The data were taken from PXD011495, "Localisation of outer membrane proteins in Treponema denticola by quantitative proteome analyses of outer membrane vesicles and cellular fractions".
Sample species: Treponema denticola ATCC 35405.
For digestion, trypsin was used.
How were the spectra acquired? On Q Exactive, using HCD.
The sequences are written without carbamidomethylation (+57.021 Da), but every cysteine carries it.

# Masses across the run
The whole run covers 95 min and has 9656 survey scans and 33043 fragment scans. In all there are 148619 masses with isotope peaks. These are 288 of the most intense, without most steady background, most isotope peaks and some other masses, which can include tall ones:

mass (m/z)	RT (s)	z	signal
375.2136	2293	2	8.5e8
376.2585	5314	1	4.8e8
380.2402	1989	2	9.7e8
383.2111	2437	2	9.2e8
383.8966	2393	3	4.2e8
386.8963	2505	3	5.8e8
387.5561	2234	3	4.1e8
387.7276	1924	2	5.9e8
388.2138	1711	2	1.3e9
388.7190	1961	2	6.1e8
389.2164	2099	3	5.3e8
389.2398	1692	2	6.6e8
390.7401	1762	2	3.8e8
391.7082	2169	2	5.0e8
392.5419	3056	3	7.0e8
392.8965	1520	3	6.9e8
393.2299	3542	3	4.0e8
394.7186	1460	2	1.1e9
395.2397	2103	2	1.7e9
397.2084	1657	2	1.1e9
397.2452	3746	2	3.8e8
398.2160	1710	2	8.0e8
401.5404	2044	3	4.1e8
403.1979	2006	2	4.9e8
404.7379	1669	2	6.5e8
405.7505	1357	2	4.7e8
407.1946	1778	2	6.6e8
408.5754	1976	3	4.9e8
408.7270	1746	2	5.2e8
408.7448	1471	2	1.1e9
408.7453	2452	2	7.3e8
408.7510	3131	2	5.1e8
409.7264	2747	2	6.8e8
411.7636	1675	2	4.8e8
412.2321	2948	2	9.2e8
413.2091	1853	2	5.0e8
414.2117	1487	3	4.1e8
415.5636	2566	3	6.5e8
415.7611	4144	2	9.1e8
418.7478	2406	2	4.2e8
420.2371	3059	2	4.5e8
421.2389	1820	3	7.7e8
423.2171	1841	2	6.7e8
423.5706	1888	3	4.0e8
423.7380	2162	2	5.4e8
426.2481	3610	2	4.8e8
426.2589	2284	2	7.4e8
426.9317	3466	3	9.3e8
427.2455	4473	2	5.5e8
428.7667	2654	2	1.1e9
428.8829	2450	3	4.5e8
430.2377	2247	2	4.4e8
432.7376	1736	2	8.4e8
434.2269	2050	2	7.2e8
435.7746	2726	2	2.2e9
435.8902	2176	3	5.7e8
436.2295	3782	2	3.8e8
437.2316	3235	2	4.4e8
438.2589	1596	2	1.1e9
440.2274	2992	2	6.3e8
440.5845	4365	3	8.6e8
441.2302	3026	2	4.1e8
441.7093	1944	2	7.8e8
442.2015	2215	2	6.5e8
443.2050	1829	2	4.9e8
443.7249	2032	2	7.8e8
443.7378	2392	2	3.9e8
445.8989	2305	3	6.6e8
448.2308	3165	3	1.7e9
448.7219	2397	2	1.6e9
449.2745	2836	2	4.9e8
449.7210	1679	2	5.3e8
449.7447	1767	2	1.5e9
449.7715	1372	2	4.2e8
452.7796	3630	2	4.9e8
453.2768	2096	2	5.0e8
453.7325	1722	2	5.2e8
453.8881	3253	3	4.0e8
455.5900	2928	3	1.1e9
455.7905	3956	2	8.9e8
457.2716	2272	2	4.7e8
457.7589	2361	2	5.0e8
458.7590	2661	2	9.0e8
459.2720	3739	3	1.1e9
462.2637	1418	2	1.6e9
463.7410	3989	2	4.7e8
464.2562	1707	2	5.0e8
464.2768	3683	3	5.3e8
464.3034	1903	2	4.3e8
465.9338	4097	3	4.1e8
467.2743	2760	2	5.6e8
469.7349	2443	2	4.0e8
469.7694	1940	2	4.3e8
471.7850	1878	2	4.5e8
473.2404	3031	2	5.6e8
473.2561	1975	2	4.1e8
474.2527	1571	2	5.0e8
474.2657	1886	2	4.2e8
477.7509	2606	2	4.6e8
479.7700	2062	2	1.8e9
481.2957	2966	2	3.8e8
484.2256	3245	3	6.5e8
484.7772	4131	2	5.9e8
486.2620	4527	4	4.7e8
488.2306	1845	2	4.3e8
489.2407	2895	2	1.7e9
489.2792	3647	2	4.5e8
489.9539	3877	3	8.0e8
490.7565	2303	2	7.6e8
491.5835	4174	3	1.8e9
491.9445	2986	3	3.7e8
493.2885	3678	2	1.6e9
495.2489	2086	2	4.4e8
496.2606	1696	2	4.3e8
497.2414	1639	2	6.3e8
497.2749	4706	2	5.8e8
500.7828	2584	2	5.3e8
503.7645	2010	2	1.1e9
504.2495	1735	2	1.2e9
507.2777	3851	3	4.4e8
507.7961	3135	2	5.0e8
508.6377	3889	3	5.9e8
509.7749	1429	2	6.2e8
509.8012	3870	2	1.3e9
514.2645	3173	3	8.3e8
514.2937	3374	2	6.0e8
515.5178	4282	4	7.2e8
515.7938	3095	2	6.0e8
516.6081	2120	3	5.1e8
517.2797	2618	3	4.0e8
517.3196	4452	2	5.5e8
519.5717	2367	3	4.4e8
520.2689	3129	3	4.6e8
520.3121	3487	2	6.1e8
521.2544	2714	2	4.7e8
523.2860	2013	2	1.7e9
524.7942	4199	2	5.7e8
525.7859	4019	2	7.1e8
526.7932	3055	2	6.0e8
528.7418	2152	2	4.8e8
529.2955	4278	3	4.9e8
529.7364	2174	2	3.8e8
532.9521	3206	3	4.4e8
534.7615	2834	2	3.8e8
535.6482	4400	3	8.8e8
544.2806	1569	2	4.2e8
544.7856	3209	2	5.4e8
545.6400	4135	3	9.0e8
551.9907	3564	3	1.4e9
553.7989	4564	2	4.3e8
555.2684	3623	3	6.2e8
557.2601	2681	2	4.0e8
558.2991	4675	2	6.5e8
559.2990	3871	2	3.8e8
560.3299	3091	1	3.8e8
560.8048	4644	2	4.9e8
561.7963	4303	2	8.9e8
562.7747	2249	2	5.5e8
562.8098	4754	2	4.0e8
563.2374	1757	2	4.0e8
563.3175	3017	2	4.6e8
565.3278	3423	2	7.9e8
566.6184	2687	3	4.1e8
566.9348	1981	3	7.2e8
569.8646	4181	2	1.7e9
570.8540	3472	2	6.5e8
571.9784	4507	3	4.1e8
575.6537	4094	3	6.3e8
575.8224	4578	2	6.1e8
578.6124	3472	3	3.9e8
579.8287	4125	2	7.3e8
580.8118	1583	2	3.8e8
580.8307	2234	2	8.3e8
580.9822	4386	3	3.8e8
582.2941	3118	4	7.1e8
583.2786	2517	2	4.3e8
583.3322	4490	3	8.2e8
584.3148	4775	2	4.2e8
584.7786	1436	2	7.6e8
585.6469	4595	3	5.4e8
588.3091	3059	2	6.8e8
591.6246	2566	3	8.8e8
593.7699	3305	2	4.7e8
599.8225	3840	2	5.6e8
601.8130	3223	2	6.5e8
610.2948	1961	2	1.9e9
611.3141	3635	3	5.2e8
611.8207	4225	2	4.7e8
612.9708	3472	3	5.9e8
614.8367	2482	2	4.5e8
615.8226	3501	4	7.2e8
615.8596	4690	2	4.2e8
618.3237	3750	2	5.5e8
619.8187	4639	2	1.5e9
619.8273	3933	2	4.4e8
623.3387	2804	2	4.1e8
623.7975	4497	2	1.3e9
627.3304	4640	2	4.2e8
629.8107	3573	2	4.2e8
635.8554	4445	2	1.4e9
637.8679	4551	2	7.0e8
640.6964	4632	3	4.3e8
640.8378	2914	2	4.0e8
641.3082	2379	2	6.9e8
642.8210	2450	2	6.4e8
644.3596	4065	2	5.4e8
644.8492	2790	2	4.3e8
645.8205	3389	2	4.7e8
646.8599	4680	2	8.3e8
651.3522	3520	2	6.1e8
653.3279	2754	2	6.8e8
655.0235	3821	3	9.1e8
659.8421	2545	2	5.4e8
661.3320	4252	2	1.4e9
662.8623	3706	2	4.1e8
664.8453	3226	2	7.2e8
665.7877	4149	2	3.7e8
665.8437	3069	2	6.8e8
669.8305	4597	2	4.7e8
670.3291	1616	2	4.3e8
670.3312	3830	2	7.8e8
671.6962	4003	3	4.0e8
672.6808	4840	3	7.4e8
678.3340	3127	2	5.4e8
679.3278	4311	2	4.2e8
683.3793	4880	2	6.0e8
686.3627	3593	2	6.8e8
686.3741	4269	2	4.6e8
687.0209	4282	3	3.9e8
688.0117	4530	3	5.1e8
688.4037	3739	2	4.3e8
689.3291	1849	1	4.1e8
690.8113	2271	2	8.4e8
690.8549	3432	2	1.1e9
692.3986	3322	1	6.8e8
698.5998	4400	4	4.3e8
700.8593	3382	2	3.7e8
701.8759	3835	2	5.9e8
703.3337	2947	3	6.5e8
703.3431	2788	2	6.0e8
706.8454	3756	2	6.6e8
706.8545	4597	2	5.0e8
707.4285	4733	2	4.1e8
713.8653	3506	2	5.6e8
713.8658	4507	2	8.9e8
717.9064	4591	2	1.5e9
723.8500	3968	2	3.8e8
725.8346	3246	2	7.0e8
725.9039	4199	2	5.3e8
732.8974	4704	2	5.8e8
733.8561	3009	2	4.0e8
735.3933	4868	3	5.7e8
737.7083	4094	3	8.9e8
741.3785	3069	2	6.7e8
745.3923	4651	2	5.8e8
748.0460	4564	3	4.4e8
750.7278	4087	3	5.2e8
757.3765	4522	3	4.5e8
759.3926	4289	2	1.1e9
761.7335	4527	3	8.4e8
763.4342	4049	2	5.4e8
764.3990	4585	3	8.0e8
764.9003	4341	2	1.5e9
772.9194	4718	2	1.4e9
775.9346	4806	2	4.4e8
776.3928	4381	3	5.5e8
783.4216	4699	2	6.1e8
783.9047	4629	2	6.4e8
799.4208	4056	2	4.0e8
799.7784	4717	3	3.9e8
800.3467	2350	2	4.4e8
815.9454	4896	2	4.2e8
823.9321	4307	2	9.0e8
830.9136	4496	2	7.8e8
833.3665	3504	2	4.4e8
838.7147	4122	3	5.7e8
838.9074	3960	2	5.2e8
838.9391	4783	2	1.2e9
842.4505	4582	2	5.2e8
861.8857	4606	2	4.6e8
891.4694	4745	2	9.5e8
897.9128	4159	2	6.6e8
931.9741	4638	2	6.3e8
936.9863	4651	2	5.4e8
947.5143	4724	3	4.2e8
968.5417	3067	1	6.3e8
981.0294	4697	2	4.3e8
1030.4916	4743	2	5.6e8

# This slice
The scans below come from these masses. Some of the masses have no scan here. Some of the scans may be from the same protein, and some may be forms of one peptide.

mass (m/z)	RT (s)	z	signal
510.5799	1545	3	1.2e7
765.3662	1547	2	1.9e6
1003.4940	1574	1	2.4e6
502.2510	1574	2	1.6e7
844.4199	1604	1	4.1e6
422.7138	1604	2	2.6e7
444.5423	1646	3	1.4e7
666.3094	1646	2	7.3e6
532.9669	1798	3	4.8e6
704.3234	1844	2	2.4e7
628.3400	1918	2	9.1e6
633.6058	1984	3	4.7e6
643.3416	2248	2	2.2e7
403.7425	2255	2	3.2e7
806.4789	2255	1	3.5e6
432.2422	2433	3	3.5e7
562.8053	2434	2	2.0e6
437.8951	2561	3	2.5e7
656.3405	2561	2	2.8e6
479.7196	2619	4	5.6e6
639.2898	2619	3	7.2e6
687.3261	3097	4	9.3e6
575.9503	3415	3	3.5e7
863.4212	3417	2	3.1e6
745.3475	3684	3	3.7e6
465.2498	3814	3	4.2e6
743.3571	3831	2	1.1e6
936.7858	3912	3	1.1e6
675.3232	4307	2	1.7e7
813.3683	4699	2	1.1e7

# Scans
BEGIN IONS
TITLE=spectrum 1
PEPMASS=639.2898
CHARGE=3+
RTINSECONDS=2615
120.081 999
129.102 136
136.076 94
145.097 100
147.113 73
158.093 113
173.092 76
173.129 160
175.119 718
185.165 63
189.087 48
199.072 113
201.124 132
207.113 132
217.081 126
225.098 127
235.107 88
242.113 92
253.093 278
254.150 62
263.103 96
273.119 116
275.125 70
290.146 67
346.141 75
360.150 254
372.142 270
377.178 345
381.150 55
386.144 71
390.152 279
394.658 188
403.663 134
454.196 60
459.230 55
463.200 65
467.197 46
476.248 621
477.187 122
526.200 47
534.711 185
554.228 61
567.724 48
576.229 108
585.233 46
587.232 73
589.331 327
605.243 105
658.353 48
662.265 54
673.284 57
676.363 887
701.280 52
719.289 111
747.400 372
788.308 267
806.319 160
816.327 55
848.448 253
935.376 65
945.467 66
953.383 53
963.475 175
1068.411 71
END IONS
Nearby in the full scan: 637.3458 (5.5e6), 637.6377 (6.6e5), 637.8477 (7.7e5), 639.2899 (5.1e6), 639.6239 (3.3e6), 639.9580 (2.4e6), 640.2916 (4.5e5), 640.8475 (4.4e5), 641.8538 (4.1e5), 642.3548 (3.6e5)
Peak identities:
mz,ion
175.119,y1 +R
290.146,y2 +D
377.178,y3 +S
476.248,y4 +V
589.331,y5 +L
676.363,y6 +S
747.400,y7 +A
848.448,y8 +T
963.475,y9 +D
253.093,b2 +DH
390.152,b3 +H
477.187,b4 +S
605.243,b5 +Q
662.265,b6 +G
719.289,b7 +G
360.150,b7²⁺
806.319,b8 +S
403.663,b8²⁺
953.383,b9 +F
1068.411,b10 +D
534.711,b10²⁺
585.233,b11²⁺ +T
158.093,y1-NH3
273.119,y2-NH3
658.353,y6-H2O
945.467,y9-H2O
372.142,b3-H2O
587.232,b5-H2O
701.280,b7-H2O
788.308,b8-H2O
394.658,b8-H2O²⁺
935.376,b9-H2O
526.200,b10-NH3²⁺
576.229,b11-H2O²⁺
225.098,a2
145.097,int. TA-CO
173.092,int. TA
173.129,int. SL-CO
189.087,int. DT-CO
199.072,int. DT-H2O
201.124,int. SL
207.113,int. SF-CO
217.081,int. DT
235.107,int. SF
263.103,int. FD
275.125,int. HH
120.081,immonium F
Match: DHHSQGGSFDTASLVSDR (confident, 99%)

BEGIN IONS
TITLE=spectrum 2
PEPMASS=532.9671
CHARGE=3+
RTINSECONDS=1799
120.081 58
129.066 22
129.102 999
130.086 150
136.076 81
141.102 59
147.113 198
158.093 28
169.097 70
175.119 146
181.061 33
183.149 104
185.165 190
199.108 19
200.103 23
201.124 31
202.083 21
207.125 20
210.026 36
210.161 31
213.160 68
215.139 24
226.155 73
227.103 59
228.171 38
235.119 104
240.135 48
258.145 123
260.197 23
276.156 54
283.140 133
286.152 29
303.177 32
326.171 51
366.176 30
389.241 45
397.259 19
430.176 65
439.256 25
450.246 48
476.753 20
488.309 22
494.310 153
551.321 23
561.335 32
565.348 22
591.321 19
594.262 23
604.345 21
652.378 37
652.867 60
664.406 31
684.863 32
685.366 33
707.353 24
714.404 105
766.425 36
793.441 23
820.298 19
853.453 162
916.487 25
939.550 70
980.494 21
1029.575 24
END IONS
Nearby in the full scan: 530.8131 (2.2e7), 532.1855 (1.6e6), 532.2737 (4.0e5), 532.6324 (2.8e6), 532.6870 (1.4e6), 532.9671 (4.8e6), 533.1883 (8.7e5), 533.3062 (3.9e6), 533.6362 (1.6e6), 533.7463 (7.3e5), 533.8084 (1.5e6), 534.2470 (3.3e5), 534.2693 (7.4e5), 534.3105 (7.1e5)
Peak identities:
mz,ion
147.113,y1 +K
276.156,y2 +E
389.241,y3 +L
488.309,y4 +V
714.404,y6 +PE
939.550,y8 +PK
684.863,y12²⁺
228.171,b2 +KV
129.102,y1-H2O
130.086,y1-NH3
258.145,y2-H2O
652.867,y12-CH4SO²⁺
210.161,b2-H2O
685.366,y12²⁺ 13C
Match: KVPANM(ox)PKPEVLEK as its M+1 isotope (confident, 99%)

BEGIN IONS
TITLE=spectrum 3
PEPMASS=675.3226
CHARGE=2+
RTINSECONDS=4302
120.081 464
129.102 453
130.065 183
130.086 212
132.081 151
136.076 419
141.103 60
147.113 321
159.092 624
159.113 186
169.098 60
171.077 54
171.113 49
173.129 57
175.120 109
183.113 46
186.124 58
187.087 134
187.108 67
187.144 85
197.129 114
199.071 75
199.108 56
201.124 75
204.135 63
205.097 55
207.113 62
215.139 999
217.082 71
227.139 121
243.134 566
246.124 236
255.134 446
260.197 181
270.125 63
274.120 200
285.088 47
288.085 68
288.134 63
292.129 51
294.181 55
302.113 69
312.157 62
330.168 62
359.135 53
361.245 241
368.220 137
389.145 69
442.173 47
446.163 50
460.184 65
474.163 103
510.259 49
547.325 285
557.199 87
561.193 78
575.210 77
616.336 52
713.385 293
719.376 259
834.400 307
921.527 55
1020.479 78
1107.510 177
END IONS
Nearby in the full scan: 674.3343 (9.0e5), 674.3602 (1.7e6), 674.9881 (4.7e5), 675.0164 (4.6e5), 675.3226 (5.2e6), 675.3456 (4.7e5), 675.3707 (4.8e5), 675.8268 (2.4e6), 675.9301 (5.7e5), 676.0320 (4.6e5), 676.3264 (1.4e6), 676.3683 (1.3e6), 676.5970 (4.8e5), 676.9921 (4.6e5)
Peak identities:
mz,ion
147.113,y1 +K
260.197,y2 +L
361.245,y3 +T
547.325,y4 +W
719.376,y6 +GD
834.400,y7 +D
1020.479,y8 +W
1107.510,y9 +S
243.134,b2 +IE
330.168,b3 +S
129.102,y1-H2O
130.086,y1-NH3
312.157,b3-H2O
215.139,a2
199.071,int. ES-H2O
217.082,int. ES
246.124,int. SW-CO
270.125,int. WT-H2O
274.120,int. SW
288.085,int. DGD
288.134,int. WT
302.113,int. WD
359.135,int. WDG
389.145,int. SWD
460.184,int. GDWT
474.163,int. WDGD
159.092,immonium W
Match: IESWDGDWTLK (confident, 99%)

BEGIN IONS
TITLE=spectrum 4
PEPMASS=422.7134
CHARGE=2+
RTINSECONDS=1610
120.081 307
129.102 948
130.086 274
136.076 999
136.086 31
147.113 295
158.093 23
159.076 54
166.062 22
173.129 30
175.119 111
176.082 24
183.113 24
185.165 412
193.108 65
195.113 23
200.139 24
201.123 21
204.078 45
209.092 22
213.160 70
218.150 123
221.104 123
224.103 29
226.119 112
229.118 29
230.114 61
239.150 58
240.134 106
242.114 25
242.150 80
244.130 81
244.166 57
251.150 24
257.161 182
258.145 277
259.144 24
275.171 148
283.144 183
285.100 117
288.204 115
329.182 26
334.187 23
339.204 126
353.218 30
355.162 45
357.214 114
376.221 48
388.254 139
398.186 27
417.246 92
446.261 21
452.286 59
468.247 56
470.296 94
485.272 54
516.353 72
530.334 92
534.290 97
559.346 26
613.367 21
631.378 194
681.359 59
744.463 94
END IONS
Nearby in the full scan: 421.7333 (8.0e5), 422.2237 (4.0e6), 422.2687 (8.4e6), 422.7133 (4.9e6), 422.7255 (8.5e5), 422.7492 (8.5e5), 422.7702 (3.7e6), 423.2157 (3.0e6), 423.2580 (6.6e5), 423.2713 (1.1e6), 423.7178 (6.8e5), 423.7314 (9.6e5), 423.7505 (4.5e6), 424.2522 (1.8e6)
Peak identities:
mz,ion
147.113,y1 +K
275.171,y2 +Q
376.221,y3 +T
534.290,y5 +GT
681.359,y6 +F
129.102,y1-H2O
130.086,y1-NH3
257.161,y2-H2O
258.145,y2-NH3
283.144,a2
120.081,immonium F
136.076,immonium Y
Match: YFGTTQK (confident, 98%)

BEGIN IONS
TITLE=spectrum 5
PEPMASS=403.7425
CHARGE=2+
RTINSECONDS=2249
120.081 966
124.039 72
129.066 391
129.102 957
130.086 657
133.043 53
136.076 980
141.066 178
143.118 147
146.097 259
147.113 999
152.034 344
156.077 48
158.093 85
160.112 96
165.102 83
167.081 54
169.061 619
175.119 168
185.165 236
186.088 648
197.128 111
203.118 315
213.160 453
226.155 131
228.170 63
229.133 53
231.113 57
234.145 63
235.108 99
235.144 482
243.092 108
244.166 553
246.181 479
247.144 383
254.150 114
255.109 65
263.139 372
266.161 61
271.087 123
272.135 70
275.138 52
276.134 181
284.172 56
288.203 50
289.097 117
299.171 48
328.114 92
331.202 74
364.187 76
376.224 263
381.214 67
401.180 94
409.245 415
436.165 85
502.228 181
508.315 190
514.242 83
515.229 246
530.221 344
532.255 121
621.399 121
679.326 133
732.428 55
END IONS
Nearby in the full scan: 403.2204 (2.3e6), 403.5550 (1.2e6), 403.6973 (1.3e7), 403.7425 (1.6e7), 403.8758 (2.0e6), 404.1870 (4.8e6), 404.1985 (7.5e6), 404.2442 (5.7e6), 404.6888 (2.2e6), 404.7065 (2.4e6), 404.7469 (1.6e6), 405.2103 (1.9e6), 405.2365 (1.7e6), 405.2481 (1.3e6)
Peak identities:
mz,ion
147.113,y1 +K
246.181,y2 +V
409.245,y3 +Y
508.315,y4 +V
621.399,y5 +L
186.088,b2 +GQ
299.171,b3 +L
129.102,y1-H2O
130.086,y1-NH3
228.170,y2-H2O
732.428,y6-NH3
169.061,b2-NH3
381.214,b4-NH3
158.093,a2
376.224,int. LVY
136.076,immonium Y
Match: GQLVYVK (confident, 99%)

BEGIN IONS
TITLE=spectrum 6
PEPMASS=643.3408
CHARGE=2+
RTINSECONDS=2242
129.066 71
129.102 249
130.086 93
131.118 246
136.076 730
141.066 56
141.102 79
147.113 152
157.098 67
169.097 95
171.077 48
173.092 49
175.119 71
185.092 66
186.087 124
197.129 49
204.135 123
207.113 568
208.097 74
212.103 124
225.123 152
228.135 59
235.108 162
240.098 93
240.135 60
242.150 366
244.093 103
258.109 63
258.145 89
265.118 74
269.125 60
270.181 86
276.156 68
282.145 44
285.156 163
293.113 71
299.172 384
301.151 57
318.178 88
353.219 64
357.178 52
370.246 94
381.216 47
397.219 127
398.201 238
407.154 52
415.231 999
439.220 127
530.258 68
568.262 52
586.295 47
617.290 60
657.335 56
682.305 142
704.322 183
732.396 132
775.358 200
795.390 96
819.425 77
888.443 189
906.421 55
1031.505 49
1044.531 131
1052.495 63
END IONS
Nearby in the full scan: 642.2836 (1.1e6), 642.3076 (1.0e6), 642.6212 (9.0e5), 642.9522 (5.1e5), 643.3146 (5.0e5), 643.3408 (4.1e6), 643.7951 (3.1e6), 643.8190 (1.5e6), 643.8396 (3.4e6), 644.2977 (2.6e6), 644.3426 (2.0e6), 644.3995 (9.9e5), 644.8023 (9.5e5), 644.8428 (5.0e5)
Peak identities:
mz,ion
147.113,y1 +K
204.135,y2 +G
318.178,y3 +N
415.231,y4 +P
530.258,y5 +D
617.290,y6 +S
704.322,y7 +S
775.358,y8 +A
888.443,y9 +L
1044.531,y11 +GV
242.150,b2 +IQ
299.172,b3 +G
129.102,y1-H2O
130.086,y1-NH3
301.151,y3-NH3
397.219,y4-H2O
398.201,y4-NH3
225.123,b2-NH3
282.145,b3-NH3
381.216,b4-NH3
157.098,int. GV
186.087,int. QG
212.103,int. PN
269.125,int. PNG
270.181,int. GVL
285.156,int. QGV
Match: IQGVLASSDPNGK (confident, 99%)

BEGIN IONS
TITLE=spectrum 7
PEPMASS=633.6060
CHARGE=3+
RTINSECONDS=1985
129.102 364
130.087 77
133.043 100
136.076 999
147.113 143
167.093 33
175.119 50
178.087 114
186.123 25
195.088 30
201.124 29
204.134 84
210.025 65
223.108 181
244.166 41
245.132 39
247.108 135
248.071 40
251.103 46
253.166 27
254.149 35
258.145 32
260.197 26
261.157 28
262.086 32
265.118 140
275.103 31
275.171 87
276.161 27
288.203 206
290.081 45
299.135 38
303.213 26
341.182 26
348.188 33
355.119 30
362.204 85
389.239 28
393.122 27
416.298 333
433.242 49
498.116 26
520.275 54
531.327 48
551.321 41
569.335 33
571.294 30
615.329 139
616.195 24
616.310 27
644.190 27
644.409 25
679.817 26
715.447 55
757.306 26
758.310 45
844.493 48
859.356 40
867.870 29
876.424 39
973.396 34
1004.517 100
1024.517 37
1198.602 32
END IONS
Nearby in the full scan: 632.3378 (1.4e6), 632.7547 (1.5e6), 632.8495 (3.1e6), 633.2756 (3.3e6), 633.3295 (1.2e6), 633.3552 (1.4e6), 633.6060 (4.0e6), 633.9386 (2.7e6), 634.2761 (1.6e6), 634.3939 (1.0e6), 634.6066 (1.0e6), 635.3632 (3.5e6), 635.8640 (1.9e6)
Peak identities:
mz,ion
147.113,y1 +K
303.213,y2 +R
416.298,y3 +L
531.327,y4 +D
644.409,y5 +L
715.447,y6 +A
844.493,y7 +E
1004.517,y8 +C
571.294,y9²⁺ +H
1198.602,y10 +G
679.817,y11²⁺ +C
867.870,y14²⁺ +SCE
251.103,b2 +YS
129.102,y1-H2O
130.087,y1-NH3
859.356,y14-NH3²⁺
393.122,b3-H2O
223.108,a2
167.093,int. GH-CO
195.088,int. GH
248.071,int. SC
262.086,int. CE-CO
290.081,int. CE
355.119,int. CGH
133.043,immonium C(cam)
136.076,immonium Y
Match: YSCECGHCEALDLRK as its M+1 isotope (confident, 99%)

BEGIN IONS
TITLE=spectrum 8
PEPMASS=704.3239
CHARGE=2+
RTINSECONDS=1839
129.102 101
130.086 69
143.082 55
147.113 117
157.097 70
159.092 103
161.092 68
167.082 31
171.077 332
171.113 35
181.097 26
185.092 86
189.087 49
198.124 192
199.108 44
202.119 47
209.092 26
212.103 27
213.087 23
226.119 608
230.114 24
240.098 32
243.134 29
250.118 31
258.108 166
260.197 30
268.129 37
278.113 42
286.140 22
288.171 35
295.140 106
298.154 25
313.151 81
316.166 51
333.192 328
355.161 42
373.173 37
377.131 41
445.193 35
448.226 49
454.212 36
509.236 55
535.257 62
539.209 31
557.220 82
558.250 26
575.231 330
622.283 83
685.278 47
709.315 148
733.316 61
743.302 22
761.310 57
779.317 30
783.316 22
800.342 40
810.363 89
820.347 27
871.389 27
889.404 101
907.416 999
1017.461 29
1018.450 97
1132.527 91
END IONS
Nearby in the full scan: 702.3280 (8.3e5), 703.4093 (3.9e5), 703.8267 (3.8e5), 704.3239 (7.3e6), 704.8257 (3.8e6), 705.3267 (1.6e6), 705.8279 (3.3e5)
Peak identities:
mz,ion
147.113,y1 +K
333.192,y2 +W
535.257,y4 +SD
622.283,y5 +S
709.315,y6 +S
355.161,y6²⁺
810.363,y7 +T
907.416,y8 +P
454.212,y8²⁺
1132.527,y10 +PQ
189.087,b2 +ST
373.173,b4 +SP
129.102,y1-H2O
130.086,y1-NH3
316.166,y2-NH3
889.404,y8-H2O
1017.461,y9-H2O
1018.450,y9-NH3
509.236,y9-H2O²⁺
558.250,y10-NH3²⁺
171.077,b2-H2O
258.108,b3-H2O
161.092,a2
157.097,int. SP-CO
167.082,int. SP-H2O
171.113,int. PT-CO
181.097,int. PT-H2O
185.092,int. SP
198.124,int. PQ-CO
199.108,int. PT
226.119,int. PQ
268.129,int. TSP-H2O
286.140,int. TSP
295.140,int. SPQ-H2O
313.151,int. SPQ
377.131,int. SSSD
575.231,int. PTSSSD
159.092,immonium W
Match: STSPQPTSSSDWK (confident, 99%)

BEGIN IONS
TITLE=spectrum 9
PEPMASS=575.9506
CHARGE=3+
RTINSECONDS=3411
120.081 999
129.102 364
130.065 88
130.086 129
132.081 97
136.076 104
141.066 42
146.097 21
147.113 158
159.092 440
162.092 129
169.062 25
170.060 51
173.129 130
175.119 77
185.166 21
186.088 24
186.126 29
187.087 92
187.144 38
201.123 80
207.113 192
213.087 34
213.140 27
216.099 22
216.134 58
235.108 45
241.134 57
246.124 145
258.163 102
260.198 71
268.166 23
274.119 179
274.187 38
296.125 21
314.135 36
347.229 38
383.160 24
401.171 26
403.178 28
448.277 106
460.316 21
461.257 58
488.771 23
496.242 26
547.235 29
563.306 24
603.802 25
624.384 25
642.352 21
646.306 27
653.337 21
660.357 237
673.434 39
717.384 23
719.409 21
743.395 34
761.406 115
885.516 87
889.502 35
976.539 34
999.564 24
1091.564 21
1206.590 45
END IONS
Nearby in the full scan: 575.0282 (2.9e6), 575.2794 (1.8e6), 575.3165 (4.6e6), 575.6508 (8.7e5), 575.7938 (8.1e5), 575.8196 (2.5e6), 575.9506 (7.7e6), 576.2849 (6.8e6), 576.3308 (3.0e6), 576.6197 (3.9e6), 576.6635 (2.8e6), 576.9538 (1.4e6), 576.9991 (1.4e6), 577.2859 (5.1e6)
Peak identities:
mz,ion
147.113,y1 +K
260.198,y2 +L
347.229,y3 +S
448.277,y4 +T
563.306,y5 +D
660.357,y6 +P
761.406,y7 +T
889.502,y8 +K
976.539,y9 +S
488.771,y9²⁺
1091.564,y10 +D
1206.590,y11 +D
603.802,y11²⁺
653.337,y12²⁺ +V
235.108,b2 +FS
129.102,y1-H2O
130.086,y1-NH3
642.352,y6-H2O
743.395,y7-H2O
403.178,b3-H2O
207.113,a2
173.129,int. SL-CO
201.123,int. SL
213.087,int. PD
216.134,int. SK
246.124,int. SW-CO
274.119,int. SW
296.125,int. TPD-H2O
314.135,int. TPD
401.171,int. PDTS
120.081,immonium F
159.092,immonium W
Match: FSWVDDSKTPDTSLK (confident, 99%)

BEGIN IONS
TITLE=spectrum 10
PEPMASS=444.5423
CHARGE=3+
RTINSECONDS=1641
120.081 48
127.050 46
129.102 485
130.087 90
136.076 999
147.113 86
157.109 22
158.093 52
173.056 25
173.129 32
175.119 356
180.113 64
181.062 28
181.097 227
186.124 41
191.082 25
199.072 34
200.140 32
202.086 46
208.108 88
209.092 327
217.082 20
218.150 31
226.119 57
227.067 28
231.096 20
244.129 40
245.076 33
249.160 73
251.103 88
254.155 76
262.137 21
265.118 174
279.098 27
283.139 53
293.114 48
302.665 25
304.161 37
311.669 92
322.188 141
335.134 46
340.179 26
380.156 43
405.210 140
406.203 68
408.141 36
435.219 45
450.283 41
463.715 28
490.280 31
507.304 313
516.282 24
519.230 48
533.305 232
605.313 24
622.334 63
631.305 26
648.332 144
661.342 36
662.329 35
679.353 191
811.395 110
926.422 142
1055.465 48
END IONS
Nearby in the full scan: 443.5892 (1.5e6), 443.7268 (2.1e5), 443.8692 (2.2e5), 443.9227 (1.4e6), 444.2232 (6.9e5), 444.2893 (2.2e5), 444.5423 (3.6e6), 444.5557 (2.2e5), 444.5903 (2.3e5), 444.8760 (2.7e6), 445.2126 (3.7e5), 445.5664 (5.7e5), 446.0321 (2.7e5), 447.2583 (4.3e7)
Peak identities:
mz,ion
175.119,y1 +R
304.161,y2 +E
405.210,y3 +T
533.305,y4 +K
648.332,y5 +D
811.395,y6 +Y
926.422,y7 +D
463.715,y7²⁺
1055.465,y8 +E
157.109,y1-H2O
158.093,y1-NH3
516.282,y4-NH3
631.305,y5-NH3
519.230,y8-H2O²⁺
249.160,a2
217.082,int. ED-CO
227.067,int. ED-H2O
231.096,int. TE
244.129,int. DK
245.076,int. ED
251.103,int. DY-CO
265.118,int. YE-CO
279.098,int. DY
293.114,int. YE
408.141,int. YED
136.076,immonium Y
Match: IYEDYDKTER (confident, 99%)

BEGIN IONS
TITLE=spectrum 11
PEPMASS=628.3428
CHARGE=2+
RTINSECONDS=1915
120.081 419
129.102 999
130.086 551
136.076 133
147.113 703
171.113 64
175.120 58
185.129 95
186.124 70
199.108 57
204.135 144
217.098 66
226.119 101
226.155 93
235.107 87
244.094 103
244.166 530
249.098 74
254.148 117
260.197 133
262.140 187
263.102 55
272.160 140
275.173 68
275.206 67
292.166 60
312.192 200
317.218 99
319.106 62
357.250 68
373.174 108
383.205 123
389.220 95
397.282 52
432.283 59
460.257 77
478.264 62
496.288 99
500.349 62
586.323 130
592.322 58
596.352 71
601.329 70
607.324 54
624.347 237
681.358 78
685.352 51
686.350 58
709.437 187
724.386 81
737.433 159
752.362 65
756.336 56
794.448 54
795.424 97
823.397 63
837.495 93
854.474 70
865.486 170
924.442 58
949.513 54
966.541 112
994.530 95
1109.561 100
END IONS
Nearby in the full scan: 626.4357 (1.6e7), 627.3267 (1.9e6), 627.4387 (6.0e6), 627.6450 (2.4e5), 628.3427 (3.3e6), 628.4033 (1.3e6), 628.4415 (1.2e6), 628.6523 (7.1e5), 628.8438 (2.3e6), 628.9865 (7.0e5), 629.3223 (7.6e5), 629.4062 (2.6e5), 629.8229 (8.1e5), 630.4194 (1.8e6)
Peak identities:
mz,ion
147.113,y1 +K
204.135,y2 +G
383.205,b3 +PER
496.288,b4 +L
389.220,b7²⁺ +PPS
129.102,y1-H2O
130.086,y1-NH3
186.124,y2-H2O
199.108,a2
Match: PERLPPSM(ox)KGK (unlikely, 20%) / KYNAIFKEDK (unlikely, 20%) / anything else (possible, 60%)

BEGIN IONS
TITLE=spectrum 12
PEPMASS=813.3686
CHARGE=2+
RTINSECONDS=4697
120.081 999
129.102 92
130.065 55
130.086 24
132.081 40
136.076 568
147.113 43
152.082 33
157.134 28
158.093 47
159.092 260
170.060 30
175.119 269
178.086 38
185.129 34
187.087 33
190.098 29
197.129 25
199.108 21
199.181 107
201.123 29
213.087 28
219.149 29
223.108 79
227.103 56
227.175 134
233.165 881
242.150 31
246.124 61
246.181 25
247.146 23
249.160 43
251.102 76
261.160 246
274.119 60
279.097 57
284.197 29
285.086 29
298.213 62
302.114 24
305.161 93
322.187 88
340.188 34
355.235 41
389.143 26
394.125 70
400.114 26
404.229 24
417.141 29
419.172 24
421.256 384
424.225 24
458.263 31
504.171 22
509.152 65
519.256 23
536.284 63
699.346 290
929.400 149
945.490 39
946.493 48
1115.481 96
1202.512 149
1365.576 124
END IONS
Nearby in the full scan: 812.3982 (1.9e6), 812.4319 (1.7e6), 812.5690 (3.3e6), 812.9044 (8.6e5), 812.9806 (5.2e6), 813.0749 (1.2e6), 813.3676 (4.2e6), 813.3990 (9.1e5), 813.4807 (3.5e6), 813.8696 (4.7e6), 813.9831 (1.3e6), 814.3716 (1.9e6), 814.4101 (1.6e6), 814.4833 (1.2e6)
Peak identities:
mz,ion
175.119,y1 +R
322.187,y2 +F
421.256,y3 +V
536.284,y4 +D
699.346,y5 +Y
929.400,y7 +DD
1115.481,y8 +W
1202.512,y9 +S
1365.576,y10 +Y
261.160,b2 +FI
424.225,b3 +Y
158.093,y1-NH3
305.161,y2-NH3
404.229,y3-NH3
519.256,y4-NH3
233.165,a2
219.149,int. VF-CO
223.108,int. YS-CO
246.124,int. SW-CO
247.146,int. VF
251.102,int. YS
274.119,int. SW
279.097,int. DY
302.114,int. WD
389.143,int. SWD
394.125,int. DDY
417.141,int. WDD
504.171,int. SWDD
509.152,int. DDYD
120.081,immonium F
136.076,immonium Y
159.092,immonium W
Match: FIYSWDDYDVFR (confident, 99%)

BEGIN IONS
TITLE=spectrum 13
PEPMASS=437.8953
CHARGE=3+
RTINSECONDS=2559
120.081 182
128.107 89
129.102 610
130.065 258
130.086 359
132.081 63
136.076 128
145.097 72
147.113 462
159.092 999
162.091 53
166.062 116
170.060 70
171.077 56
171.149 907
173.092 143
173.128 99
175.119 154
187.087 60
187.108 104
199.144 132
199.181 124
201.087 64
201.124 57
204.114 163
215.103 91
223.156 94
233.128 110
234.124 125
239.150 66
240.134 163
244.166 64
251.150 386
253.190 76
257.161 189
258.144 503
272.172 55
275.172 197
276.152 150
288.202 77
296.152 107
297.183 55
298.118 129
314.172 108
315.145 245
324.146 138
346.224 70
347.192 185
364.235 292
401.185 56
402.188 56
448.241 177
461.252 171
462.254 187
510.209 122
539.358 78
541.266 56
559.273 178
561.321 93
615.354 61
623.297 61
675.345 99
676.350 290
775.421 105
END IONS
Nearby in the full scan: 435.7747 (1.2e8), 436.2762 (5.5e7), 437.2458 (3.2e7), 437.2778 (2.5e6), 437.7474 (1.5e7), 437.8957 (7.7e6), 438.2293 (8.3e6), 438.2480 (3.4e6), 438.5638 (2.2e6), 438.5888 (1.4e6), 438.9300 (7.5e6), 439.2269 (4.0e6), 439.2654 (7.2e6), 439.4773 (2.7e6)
Peak identities:
mz,ion
147.113,y1 +K
347.192,y3 +AE
448.241,y4 +T
364.235,b3 +LLH
129.102,y1-H2O
130.086,y1-NH3
258.144,y2-H2O
559.273,y5-NH3
346.224,b3-H2O
199.181,a2
510.209,int. HWAD
159.092,immonium W
Match: LLHWADQTAEK (probable, 90%) / LHLWADQTAEK (unlikely, 10%)

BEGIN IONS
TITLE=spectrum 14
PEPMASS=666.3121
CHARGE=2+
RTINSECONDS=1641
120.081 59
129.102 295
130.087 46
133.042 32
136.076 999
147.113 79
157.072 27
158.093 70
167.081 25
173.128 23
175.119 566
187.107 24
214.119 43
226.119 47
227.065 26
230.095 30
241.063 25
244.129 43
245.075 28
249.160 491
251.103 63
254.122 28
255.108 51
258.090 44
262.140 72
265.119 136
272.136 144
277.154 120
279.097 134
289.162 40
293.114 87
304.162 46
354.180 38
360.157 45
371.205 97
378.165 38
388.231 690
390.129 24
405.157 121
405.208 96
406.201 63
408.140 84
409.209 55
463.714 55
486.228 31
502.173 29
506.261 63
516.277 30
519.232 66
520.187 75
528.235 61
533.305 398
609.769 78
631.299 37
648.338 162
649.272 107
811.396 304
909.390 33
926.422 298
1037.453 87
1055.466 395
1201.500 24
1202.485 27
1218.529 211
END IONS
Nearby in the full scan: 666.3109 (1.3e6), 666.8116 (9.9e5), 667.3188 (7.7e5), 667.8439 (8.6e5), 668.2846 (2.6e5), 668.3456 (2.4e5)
The same neutral mass as scan 10, in a different charge state and at about the same time. The peaks in common include that scan's y2, y3, y4, y5, y6, y7, y7²⁺ and y8.
Peak identities:
mz,ion
175.119,y1 +R
304.162,y2 +E
405.208,y3 +T
533.305,y4 +K
648.338,y5 +D
811.396,y6 +Y
926.422,y7 +D
463.714,y7²⁺
1055.466,y8 +E
528.235,y8²⁺
1218.529,y9 +Y
609.769,y9²⁺
277.154,b2 +IY
406.201,b3 +E
158.093,y1-NH3
516.277,y4-NH3
631.299,y5-NH3
1037.453,y8-H2O
519.232,y8-H2O²⁺
1201.500,y9-NH3
249.160,a2
227.065,int. ED-H2O
244.129,int. DK
245.075,int. ED
251.103,int. DY-CO
265.119,int. YE-CO
279.097,int. DY
293.114,int. YE
390.129,int. YED-H2O
408.140,int. YED
136.076,immonium Y
Match: IYEDYDKTER (confident, 99%)

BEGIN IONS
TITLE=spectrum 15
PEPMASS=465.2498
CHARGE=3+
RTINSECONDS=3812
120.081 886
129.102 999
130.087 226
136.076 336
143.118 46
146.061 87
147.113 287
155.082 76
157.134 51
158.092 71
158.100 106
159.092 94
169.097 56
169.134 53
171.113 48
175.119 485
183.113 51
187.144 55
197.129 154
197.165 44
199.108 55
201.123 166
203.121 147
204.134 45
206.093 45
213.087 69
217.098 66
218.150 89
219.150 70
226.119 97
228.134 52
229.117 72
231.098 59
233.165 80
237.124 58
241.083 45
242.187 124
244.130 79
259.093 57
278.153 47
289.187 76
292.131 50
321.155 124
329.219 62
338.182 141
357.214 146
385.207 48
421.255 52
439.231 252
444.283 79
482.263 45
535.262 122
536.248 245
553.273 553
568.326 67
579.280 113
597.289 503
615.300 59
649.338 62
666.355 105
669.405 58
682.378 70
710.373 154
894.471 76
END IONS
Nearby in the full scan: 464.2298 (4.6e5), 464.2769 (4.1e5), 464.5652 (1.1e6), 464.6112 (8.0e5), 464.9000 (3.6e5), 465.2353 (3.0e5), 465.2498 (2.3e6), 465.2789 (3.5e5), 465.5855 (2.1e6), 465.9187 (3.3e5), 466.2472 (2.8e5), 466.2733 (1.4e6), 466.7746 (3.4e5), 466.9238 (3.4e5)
Peak identities:
mz,ion
175.119,y1 +R
338.182,y2 +Y
439.231,y3 +T
553.273,y4 +N
666.355,y5 +L
894.471,y7 +DI
568.326,y9²⁺ +LK
259.093,b2 +EE
615.300,b5 +LKD
158.092,y1-NH3
321.155,y2-NH3
535.262,y4-H2O
536.248,y4-NH3
649.338,y5-NH3
241.083,b2-H2O
482.263,b4-H2O
597.289,b5-H2O
710.373,b6-H2O
231.098,a2
357.214,int. LKD
136.076,immonium Y
Match: EELKDILNTYR (confident, 99%)

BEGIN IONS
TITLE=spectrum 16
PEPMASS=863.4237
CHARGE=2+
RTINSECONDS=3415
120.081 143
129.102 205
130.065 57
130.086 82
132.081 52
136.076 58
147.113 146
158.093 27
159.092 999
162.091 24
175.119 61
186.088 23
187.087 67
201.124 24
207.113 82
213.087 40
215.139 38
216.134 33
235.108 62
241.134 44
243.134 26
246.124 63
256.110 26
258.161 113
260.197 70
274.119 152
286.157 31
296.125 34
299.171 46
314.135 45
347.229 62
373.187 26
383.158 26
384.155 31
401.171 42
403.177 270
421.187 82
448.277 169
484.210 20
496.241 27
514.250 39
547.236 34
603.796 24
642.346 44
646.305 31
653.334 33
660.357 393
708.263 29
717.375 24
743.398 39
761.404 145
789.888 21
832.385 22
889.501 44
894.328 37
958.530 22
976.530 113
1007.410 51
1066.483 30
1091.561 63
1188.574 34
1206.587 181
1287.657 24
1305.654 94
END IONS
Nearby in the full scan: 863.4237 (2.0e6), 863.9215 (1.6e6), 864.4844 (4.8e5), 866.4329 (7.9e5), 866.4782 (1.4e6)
Same neutral mass as scan 9, at another charge and at about the same time. Shared peaks include that scan's y6, y7, y8, y9, y10, y11, y11²⁺ and y12²⁺.
Peak identities:
mz,ion
147.113,y1 +K
260.197,y2 +L
347.229,y3 +S
448.277,y4 +T
660.357,y6 +PD
761.404,y7 +T
889.501,y8 +K
976.530,y9 +S
1091.561,y10 +D
1206.587,y11 +D
603.796,y11²⁺
1305.654,y12 +V
653.334,y12²⁺
789.888,y14²⁺ +SW
235.108,b2 +FS
421.187,b3 +W
1066.483,b9
129.102,y1-H2O
130.086,y1-NH3
642.346,y6-H2O
743.398,y7-H2O
958.530,y9-H2O
1188.574,y11-H2O
403.177,b3-H2O
207.113,a2
201.124,int. SL
213.087,int. PD
216.134,int. SK
246.124,int. SW-CO
256.110,int. SW-H2O
258.161,int. WV-CO
274.119,int. SW
286.157,int. WV
296.125,int. TPD-H2O
314.135,int. TPD
373.187,int. SWV
514.250,int. PDTSL
120.081,immonium F
159.092,immonium W
Match: FSWVDDSKTPDTSLK (confident, 99%)

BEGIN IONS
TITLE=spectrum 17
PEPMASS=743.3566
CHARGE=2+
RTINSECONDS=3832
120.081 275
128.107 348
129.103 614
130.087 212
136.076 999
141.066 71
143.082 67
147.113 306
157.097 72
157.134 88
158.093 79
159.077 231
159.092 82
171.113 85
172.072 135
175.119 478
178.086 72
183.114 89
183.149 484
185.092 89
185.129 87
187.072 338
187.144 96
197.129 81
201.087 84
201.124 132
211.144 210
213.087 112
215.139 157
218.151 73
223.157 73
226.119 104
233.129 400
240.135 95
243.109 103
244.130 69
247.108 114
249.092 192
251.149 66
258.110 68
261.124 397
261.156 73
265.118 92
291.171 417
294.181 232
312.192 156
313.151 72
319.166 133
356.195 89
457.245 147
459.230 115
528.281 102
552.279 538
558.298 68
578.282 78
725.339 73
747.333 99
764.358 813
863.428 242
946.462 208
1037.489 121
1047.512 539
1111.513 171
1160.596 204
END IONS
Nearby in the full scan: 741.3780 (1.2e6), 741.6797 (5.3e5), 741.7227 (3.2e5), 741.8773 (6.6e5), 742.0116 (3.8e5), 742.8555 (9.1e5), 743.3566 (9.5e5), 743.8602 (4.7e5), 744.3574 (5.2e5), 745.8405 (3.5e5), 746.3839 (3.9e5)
Peak identities:
mz,ion
175.119,y1 +R
552.279,y4 +TFE
764.358,y6 +PD
863.428,y7 +V
1111.513,y9 +TM(ox)
261.124,b2 +YP
158.093,y1-NH3
747.333,y6-NH3
946.462,y8-CH4SO
1047.512,y9-CH4SO
1160.596,y10-CH4SO
356.195,b3-H2O
457.245,b4-H2O
558.298,b5-CH4SO
233.129,a2
294.181,int. PIT-H2O
312.192,int. PIT
459.230,int. PITM(ox)
120.081,immonium F
136.076,immonium Y
Match: YPITM(ox)VPDTFER as its M+1 isotope (probable, 90%)

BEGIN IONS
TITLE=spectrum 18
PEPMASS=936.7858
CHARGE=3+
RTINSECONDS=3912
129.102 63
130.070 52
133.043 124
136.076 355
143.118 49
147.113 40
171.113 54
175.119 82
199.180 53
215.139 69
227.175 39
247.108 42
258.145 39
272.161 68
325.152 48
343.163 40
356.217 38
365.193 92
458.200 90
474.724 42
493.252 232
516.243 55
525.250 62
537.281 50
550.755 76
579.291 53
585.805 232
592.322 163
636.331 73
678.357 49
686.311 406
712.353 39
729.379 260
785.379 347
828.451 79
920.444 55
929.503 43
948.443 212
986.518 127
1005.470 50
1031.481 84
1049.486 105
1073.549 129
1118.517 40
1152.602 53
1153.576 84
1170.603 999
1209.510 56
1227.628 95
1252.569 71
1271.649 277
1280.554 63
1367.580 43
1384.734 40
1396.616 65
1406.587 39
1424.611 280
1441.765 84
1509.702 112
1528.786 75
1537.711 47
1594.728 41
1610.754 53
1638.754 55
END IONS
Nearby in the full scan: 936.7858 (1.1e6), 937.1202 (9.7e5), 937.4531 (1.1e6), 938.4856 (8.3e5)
Peak identities:
mz,ion
175.119,y1 +R
493.252,y4 +GNF
592.322,y5 +V
729.379,y6 +H
365.193,y6²⁺
828.451,y7 +V
929.503,y8 +T
986.518,y9 +G
1073.549,y10 +S
537.281,y10²⁺
1170.603,y11 +P
585.805,y11²⁺
1271.649,y12 +T
636.331,y12²⁺
1384.734,y13 +I
1441.765,y14 +G
1528.786,y15 +S
458.200,b4
686.311,b6 +LD
785.379,b7 +V
948.443,b8 +Y
474.724,b8²⁺
1049.486,b9 +T
525.250,b9²⁺
1280.554,b11 +CA
1367.580,b12 +S
1424.611,b13 +G
1638.754,b15 +IT
712.353,y6-NH3
1152.602,y11-H2O
1153.576,y11-NH3
1031.481,b9-H2O
516.243,b9-H2O²⁺
920.444,a8
1252.569,a11
1396.616,a13
1610.754,a15
143.118,int. GI-CO
171.113,int. GI
215.139,int. IT
258.145,int. SGI
272.161,int. GIT
343.163,int. TPSG
579.291,int. PSGTVH
133.043,immonium C(cam)
136.076,immonium Y
Match: ERGDLDVYTCASGITPSGTVHVGNFR (confident, 98%)

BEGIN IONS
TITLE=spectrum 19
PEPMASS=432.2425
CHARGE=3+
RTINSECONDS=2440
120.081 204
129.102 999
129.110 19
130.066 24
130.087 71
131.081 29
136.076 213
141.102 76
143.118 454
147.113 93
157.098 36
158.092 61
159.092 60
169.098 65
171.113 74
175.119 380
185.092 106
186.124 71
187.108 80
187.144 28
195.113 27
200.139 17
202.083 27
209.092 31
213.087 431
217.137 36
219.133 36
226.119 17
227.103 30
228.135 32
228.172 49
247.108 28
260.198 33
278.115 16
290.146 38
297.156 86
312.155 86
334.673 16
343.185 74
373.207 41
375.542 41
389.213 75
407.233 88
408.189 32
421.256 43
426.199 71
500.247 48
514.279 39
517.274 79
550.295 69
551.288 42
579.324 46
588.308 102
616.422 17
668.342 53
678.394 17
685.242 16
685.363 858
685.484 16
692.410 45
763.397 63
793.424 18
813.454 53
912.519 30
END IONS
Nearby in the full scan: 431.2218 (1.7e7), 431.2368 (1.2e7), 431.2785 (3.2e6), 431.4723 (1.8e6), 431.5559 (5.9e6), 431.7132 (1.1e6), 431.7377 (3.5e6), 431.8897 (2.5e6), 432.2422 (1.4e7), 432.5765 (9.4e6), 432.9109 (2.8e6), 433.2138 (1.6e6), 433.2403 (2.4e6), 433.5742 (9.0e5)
Peak identities:
mz,ion
175.119,y1 +R
290.146,y2 +D
389.213,y3 +V
195.113,y3²⁺
517.274,y4 +Q
588.308,y5 +A
685.363,y6 +P
343.185,y6²⁺
813.454,y7 +K
407.233,y7²⁺
912.519,y8 +V
514.279,y9²⁺ +D
375.542,y10³⁺ +P
171.113,b2 +GL
158.092,y1-NH3
500.247,y4-NH3
668.342,y6-NH3
334.673,y6-NH3²⁺
143.118,a2
141.102,int. PA-CO
169.098,int. PA
185.092,int. PD-CO
200.139,int. QV-CO
213.087,int. PD
228.135,int. QV
228.172,int. VK
297.156,int. PAQ
312.155,int. PDV
Match: GLPDVKPAQVDR (confident, 99%)

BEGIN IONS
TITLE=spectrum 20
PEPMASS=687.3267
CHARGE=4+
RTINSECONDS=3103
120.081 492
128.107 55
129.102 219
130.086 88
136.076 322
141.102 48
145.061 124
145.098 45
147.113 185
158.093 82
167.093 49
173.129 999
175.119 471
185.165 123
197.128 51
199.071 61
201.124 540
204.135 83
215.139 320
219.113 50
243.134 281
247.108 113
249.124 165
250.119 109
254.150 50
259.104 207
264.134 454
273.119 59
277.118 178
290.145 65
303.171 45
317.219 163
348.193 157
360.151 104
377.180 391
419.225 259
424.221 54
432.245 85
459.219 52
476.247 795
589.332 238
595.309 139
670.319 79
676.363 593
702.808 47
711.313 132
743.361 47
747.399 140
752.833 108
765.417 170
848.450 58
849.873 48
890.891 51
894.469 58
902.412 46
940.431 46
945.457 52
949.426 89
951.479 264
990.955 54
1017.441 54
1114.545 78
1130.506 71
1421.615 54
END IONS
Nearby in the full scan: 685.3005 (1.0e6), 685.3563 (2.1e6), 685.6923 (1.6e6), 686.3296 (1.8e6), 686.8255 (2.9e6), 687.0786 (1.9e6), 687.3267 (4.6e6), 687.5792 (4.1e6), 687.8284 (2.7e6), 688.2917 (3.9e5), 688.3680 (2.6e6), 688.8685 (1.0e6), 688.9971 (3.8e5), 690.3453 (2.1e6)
Peak identities:
mz,ion
175.119,y1 +R
290.145,y2 +D
377.180,y3 +S
476.247,y4 +V
589.332,y5 +L
676.363,y6 +S
747.399,y7 +A
848.450,y8 +T
201.124,b2 +TV
348.193,b3 +F
949.426,b18²⁺
158.093,y1-NH3
273.119,y2-NH3
360.151,y3-NH3
459.219,b4-H2O
940.431,b18-H2O²⁺
990.955,b19-H2O²⁺
173.129,a2
145.061,int. GS
249.124,int. FE-CO
277.118,int. FE
120.081,immonium F
Match: TVFEPAGKDHHSQGGSFDTASLVSDR as its M+1 isotope (probable, 90%)

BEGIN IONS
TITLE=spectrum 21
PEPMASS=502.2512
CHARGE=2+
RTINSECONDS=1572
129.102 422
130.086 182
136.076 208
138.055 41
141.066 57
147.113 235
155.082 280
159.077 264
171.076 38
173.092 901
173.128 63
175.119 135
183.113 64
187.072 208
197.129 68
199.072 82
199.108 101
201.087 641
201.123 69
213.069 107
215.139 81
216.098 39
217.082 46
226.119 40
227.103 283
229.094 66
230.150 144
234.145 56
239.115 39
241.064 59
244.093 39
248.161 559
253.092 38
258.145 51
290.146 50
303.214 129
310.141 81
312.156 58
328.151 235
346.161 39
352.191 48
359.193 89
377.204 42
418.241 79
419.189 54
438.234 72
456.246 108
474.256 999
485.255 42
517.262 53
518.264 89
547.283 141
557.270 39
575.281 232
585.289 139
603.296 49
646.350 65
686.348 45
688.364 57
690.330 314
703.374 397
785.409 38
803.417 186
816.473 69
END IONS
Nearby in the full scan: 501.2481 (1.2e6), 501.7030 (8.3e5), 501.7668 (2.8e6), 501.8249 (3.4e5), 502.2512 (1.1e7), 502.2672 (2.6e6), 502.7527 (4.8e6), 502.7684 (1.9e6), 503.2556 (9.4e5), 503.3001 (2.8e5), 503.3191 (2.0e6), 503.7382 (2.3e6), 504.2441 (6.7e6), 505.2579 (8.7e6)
Peak identities:
mz,ion
147.113,y1 +K
248.161,y2 +T
377.204,y3 +E
474.256,y4 +P
603.296,y5 +E
690.330,y6 +S
803.417,y7 +L
201.087,b2 +AE
129.102,y1-H2O
130.086,y1-NH3
230.150,y2-H2O
359.193,y3-H2O
456.246,y4-H2O
585.289,y5-H2O
785.409,y7-H2O
173.092,a2
173.128,int. LS-CO
183.113,int. LS-H2O
199.072,int. SE-H2O
199.108,int. EP-CO
201.123,int. LS
217.082,int. SE
227.103,int. EP
310.141,int. PET-H2O
328.151,int. PET
Match: AELSEPETK (confident, 99%)
Probable co-eluting peptide: DALGVEDRK (2+), giving b2 187.072, y2 303.214, y3 418.241, y4 547.283, y5 646.350, y6 703.374

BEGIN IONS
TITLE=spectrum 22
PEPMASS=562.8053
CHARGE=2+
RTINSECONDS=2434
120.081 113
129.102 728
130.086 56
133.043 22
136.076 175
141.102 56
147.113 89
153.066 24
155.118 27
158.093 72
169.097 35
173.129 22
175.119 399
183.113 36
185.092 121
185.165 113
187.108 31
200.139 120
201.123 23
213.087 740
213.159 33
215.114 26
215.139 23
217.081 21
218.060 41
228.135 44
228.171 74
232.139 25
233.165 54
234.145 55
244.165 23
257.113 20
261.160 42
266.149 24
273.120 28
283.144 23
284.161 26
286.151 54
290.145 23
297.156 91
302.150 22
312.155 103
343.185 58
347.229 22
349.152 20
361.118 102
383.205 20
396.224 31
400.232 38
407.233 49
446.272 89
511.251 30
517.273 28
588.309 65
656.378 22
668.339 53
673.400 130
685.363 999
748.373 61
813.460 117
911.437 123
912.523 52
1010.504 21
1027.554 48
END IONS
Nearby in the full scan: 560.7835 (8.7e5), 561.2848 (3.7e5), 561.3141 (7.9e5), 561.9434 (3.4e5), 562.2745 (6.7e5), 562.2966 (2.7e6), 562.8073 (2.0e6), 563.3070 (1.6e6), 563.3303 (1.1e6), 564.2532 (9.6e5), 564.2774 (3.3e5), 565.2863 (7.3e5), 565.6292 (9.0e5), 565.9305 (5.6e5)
Compared with scan 19, the neutral mass is about 170.11 Da lighter. The peaks in common include that scan's y2, y4, y5, y6, y6²⁺, y7, y7²⁺ and y8.
Peak identities:
mz,ion
175.119,y1 +R
290.145,y2 +D
517.273,y4 +QV
588.309,y5 +A
685.363,y6 +P
343.185,y6²⁺
813.460,y7 +K
407.233,y7²⁺
912.523,y8 +V
1027.554,y9 +D
213.087,b2 +PD
312.155,b3 +V
158.093,y1-NH3
273.120,y2-NH3
668.339,y6-NH3
185.092,a2
284.161,a3
141.102,int. PA-CO
169.097,int. PA
200.139,int. QV-CO
228.135,int. QV
228.171,int. VK
297.156,int. PAQ
396.224,int. PAQV
511.251,int. PAQVD
Match: PDVKPAQVDR (confident, 99%)

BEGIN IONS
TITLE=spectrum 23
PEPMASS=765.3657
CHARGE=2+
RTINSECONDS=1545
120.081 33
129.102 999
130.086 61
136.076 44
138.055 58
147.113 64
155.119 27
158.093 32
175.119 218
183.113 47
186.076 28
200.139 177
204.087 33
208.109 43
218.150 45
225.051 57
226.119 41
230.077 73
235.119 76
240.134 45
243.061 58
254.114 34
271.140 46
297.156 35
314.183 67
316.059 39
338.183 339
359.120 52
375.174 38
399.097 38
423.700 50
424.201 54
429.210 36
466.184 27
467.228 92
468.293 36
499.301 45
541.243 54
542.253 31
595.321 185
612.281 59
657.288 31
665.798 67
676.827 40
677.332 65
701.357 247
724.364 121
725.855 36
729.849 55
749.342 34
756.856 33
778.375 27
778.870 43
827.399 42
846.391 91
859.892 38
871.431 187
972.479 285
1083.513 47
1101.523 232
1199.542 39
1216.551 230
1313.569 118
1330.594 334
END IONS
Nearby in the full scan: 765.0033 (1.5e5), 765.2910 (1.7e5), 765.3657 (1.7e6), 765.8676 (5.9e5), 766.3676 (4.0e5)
Peak identities:
mz,ion
175.119,y1 +R
338.183,y2 +Y
467.228,y3 +E
595.321,y4 +K
724.364,y5 +E
871.431,y6 +F
972.479,y7 +T
1101.523,y8 +E
1216.551,y9 +D
1330.594,y10 +N
665.798,y10²⁺
729.849,y11²⁺ +K
200.139,b2 +AK
314.183,b3 +N
429.210,b4 +D
158.093,y1-NH3
1083.513,y8-H2O
1313.569,y10-NH3
657.288,y10-NH3²⁺
183.113,b2-NH3
297.156,b3-NH3
756.856,precursor-NH3²⁺
230.077,int. ND
359.120,int. NDE
120.081,immonium F
136.076,immonium Y
Match: AKNDETFEKEYR (confident, 99%)

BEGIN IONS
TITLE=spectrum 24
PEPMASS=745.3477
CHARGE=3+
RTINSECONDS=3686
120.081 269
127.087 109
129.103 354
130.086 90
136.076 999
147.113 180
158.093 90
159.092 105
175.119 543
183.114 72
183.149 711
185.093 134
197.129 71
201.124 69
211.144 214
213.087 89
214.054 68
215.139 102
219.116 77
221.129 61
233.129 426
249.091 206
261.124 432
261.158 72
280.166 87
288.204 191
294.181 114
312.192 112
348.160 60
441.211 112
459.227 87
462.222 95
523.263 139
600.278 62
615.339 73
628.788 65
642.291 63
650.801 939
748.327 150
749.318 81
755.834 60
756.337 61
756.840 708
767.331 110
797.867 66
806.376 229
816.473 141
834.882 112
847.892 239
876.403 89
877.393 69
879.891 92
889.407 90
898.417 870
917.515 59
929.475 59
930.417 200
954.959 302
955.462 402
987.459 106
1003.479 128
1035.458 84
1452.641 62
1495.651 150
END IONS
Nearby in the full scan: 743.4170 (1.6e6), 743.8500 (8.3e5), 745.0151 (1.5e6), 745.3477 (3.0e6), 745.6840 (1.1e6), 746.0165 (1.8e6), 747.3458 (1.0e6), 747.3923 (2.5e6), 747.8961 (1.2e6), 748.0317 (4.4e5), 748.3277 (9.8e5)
Peak identities:
mz,ion
175.119,y1 +R
523.263,y4 +NYA
767.331,y6 +DE
462.222,y7²⁺ +R
600.278,y9²⁺ +FE
650.801,y10²⁺ +T
756.840,y12²⁺ +PD
806.376,y13²⁺ +V
879.891,y14²⁺ +M(ox)
930.417,y15²⁺ +T
261.124,b2 +YP
158.093,y1-NH3
749.318,y6-H2O
1035.458,y8-NH3
642.291,y10-NH3²⁺
1495.651,y12-NH3
748.327,y12-NH3²⁺
797.867,y13-NH3²⁺
847.892,y14-CH4SO²⁺
898.417,y15-CH4SO²⁺
233.129,a2
183.149,int. PI-CO
185.093,int. PD-CO
197.129,int. VP
211.144,int. PI
213.087,int. PD
215.139,int. IT
249.091,int. TM(ox)
294.181,int. PIT-H2O
312.192,int. PIT
348.160,int. TM(ox)V
459.227,int. PITM(ox)
120.081,immonium F
136.076,immonium Y
Match: YPITM(ox)VPDTFERDENYAR as its M+1 isotope (confident, 99%)

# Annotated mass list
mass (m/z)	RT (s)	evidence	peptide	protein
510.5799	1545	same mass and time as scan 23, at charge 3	AKNDETFEKEYR	lysS
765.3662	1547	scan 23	AKNDETFEKEYR	lysS
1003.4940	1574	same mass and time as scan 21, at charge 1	AELSEPETK	lysS
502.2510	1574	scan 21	AELSEPETK	lysS
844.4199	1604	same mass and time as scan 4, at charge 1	YFGTTQK	Uncharacterized protein (Q73J68)
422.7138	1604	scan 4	YFGTTQK	Uncharacterized protein (Q73J68)
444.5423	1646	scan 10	IYEDYDKTER	lysS
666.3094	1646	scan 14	IYEDYDKTER	lysS
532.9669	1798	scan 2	KVPANM(ox)PKPEVLEK as its M+1 isotope	lysS
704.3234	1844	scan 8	STSPQPTSSSDWK	Uncharacterized protein (Q73J68)
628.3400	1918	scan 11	PERLPPSM(ox)KGK (only a guess)	-
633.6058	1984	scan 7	YSCECGHCEALDLRK as its M+1 isotope	lysS
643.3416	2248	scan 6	IQGVLASSDPNGK	Uncharacterized protein (Q73J68)
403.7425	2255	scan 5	GQLVYVK	Uncharacterized protein (Q73J68)
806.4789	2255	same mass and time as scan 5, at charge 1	GQLVYVK	Uncharacterized protein (Q73J68)
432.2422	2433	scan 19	GLPDVKPAQVDR	lysS
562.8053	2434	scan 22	PDVKPAQVDR	lysS
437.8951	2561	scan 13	LLHWADQTAEK	lysS
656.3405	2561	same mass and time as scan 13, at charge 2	LLHWADQTAEK	lysS
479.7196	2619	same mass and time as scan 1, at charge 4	DHHSQGGSFDTASLVSDR	lysS
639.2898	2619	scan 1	DHHSQGGSFDTASLVSDR	lysS
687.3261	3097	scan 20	TVFEPAGKDHHSQGGSFDTASLVSDR as its M+1 isotope	lysS
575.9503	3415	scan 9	FSWVDDSKTPDTSLK	Uncharacterized protein (Q73J68)
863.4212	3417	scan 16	FSWVDDSKTPDTSLK	Uncharacterized protein (Q73J68)
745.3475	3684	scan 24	YPITM(ox)VPDTFERDENYAR as its M+1 isotope	lysS
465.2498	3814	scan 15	EELKDILNTYR	lysS
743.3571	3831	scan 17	YPITM(ox)VPDTFER as its M+1 isotope	lysS
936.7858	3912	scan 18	ERGDLDVYTCASGITPSGTVHVGNFR	lysS
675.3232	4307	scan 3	IESWDGDWTLK	lysS
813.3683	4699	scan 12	FIYSWDDYDVFR	lysS

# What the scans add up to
- Scans 1, 2, 3, 7, 10, 12, 13, 14, 15, 17, 18, 19, 20, 21, 22, 23 and 24: 16 peptides of Lysine--tRNA ligase (lysS, Q73JY6). These scans cover residues 7-17, 21-46, 67-92, 96-113, 156-166, 193-218, 239-264, 334-343, 351-362, 402-413 and 445-453 of its 528 residues.
- Scans 4, 5, 6, 8, 9 and 16: 5 peptides of Uncharacterized protein (TDE_2708, Q73J68). These scans cover residues 1839-1853, 1943-1968, 1993-1999 and 2093-2099 of its 2120 residues.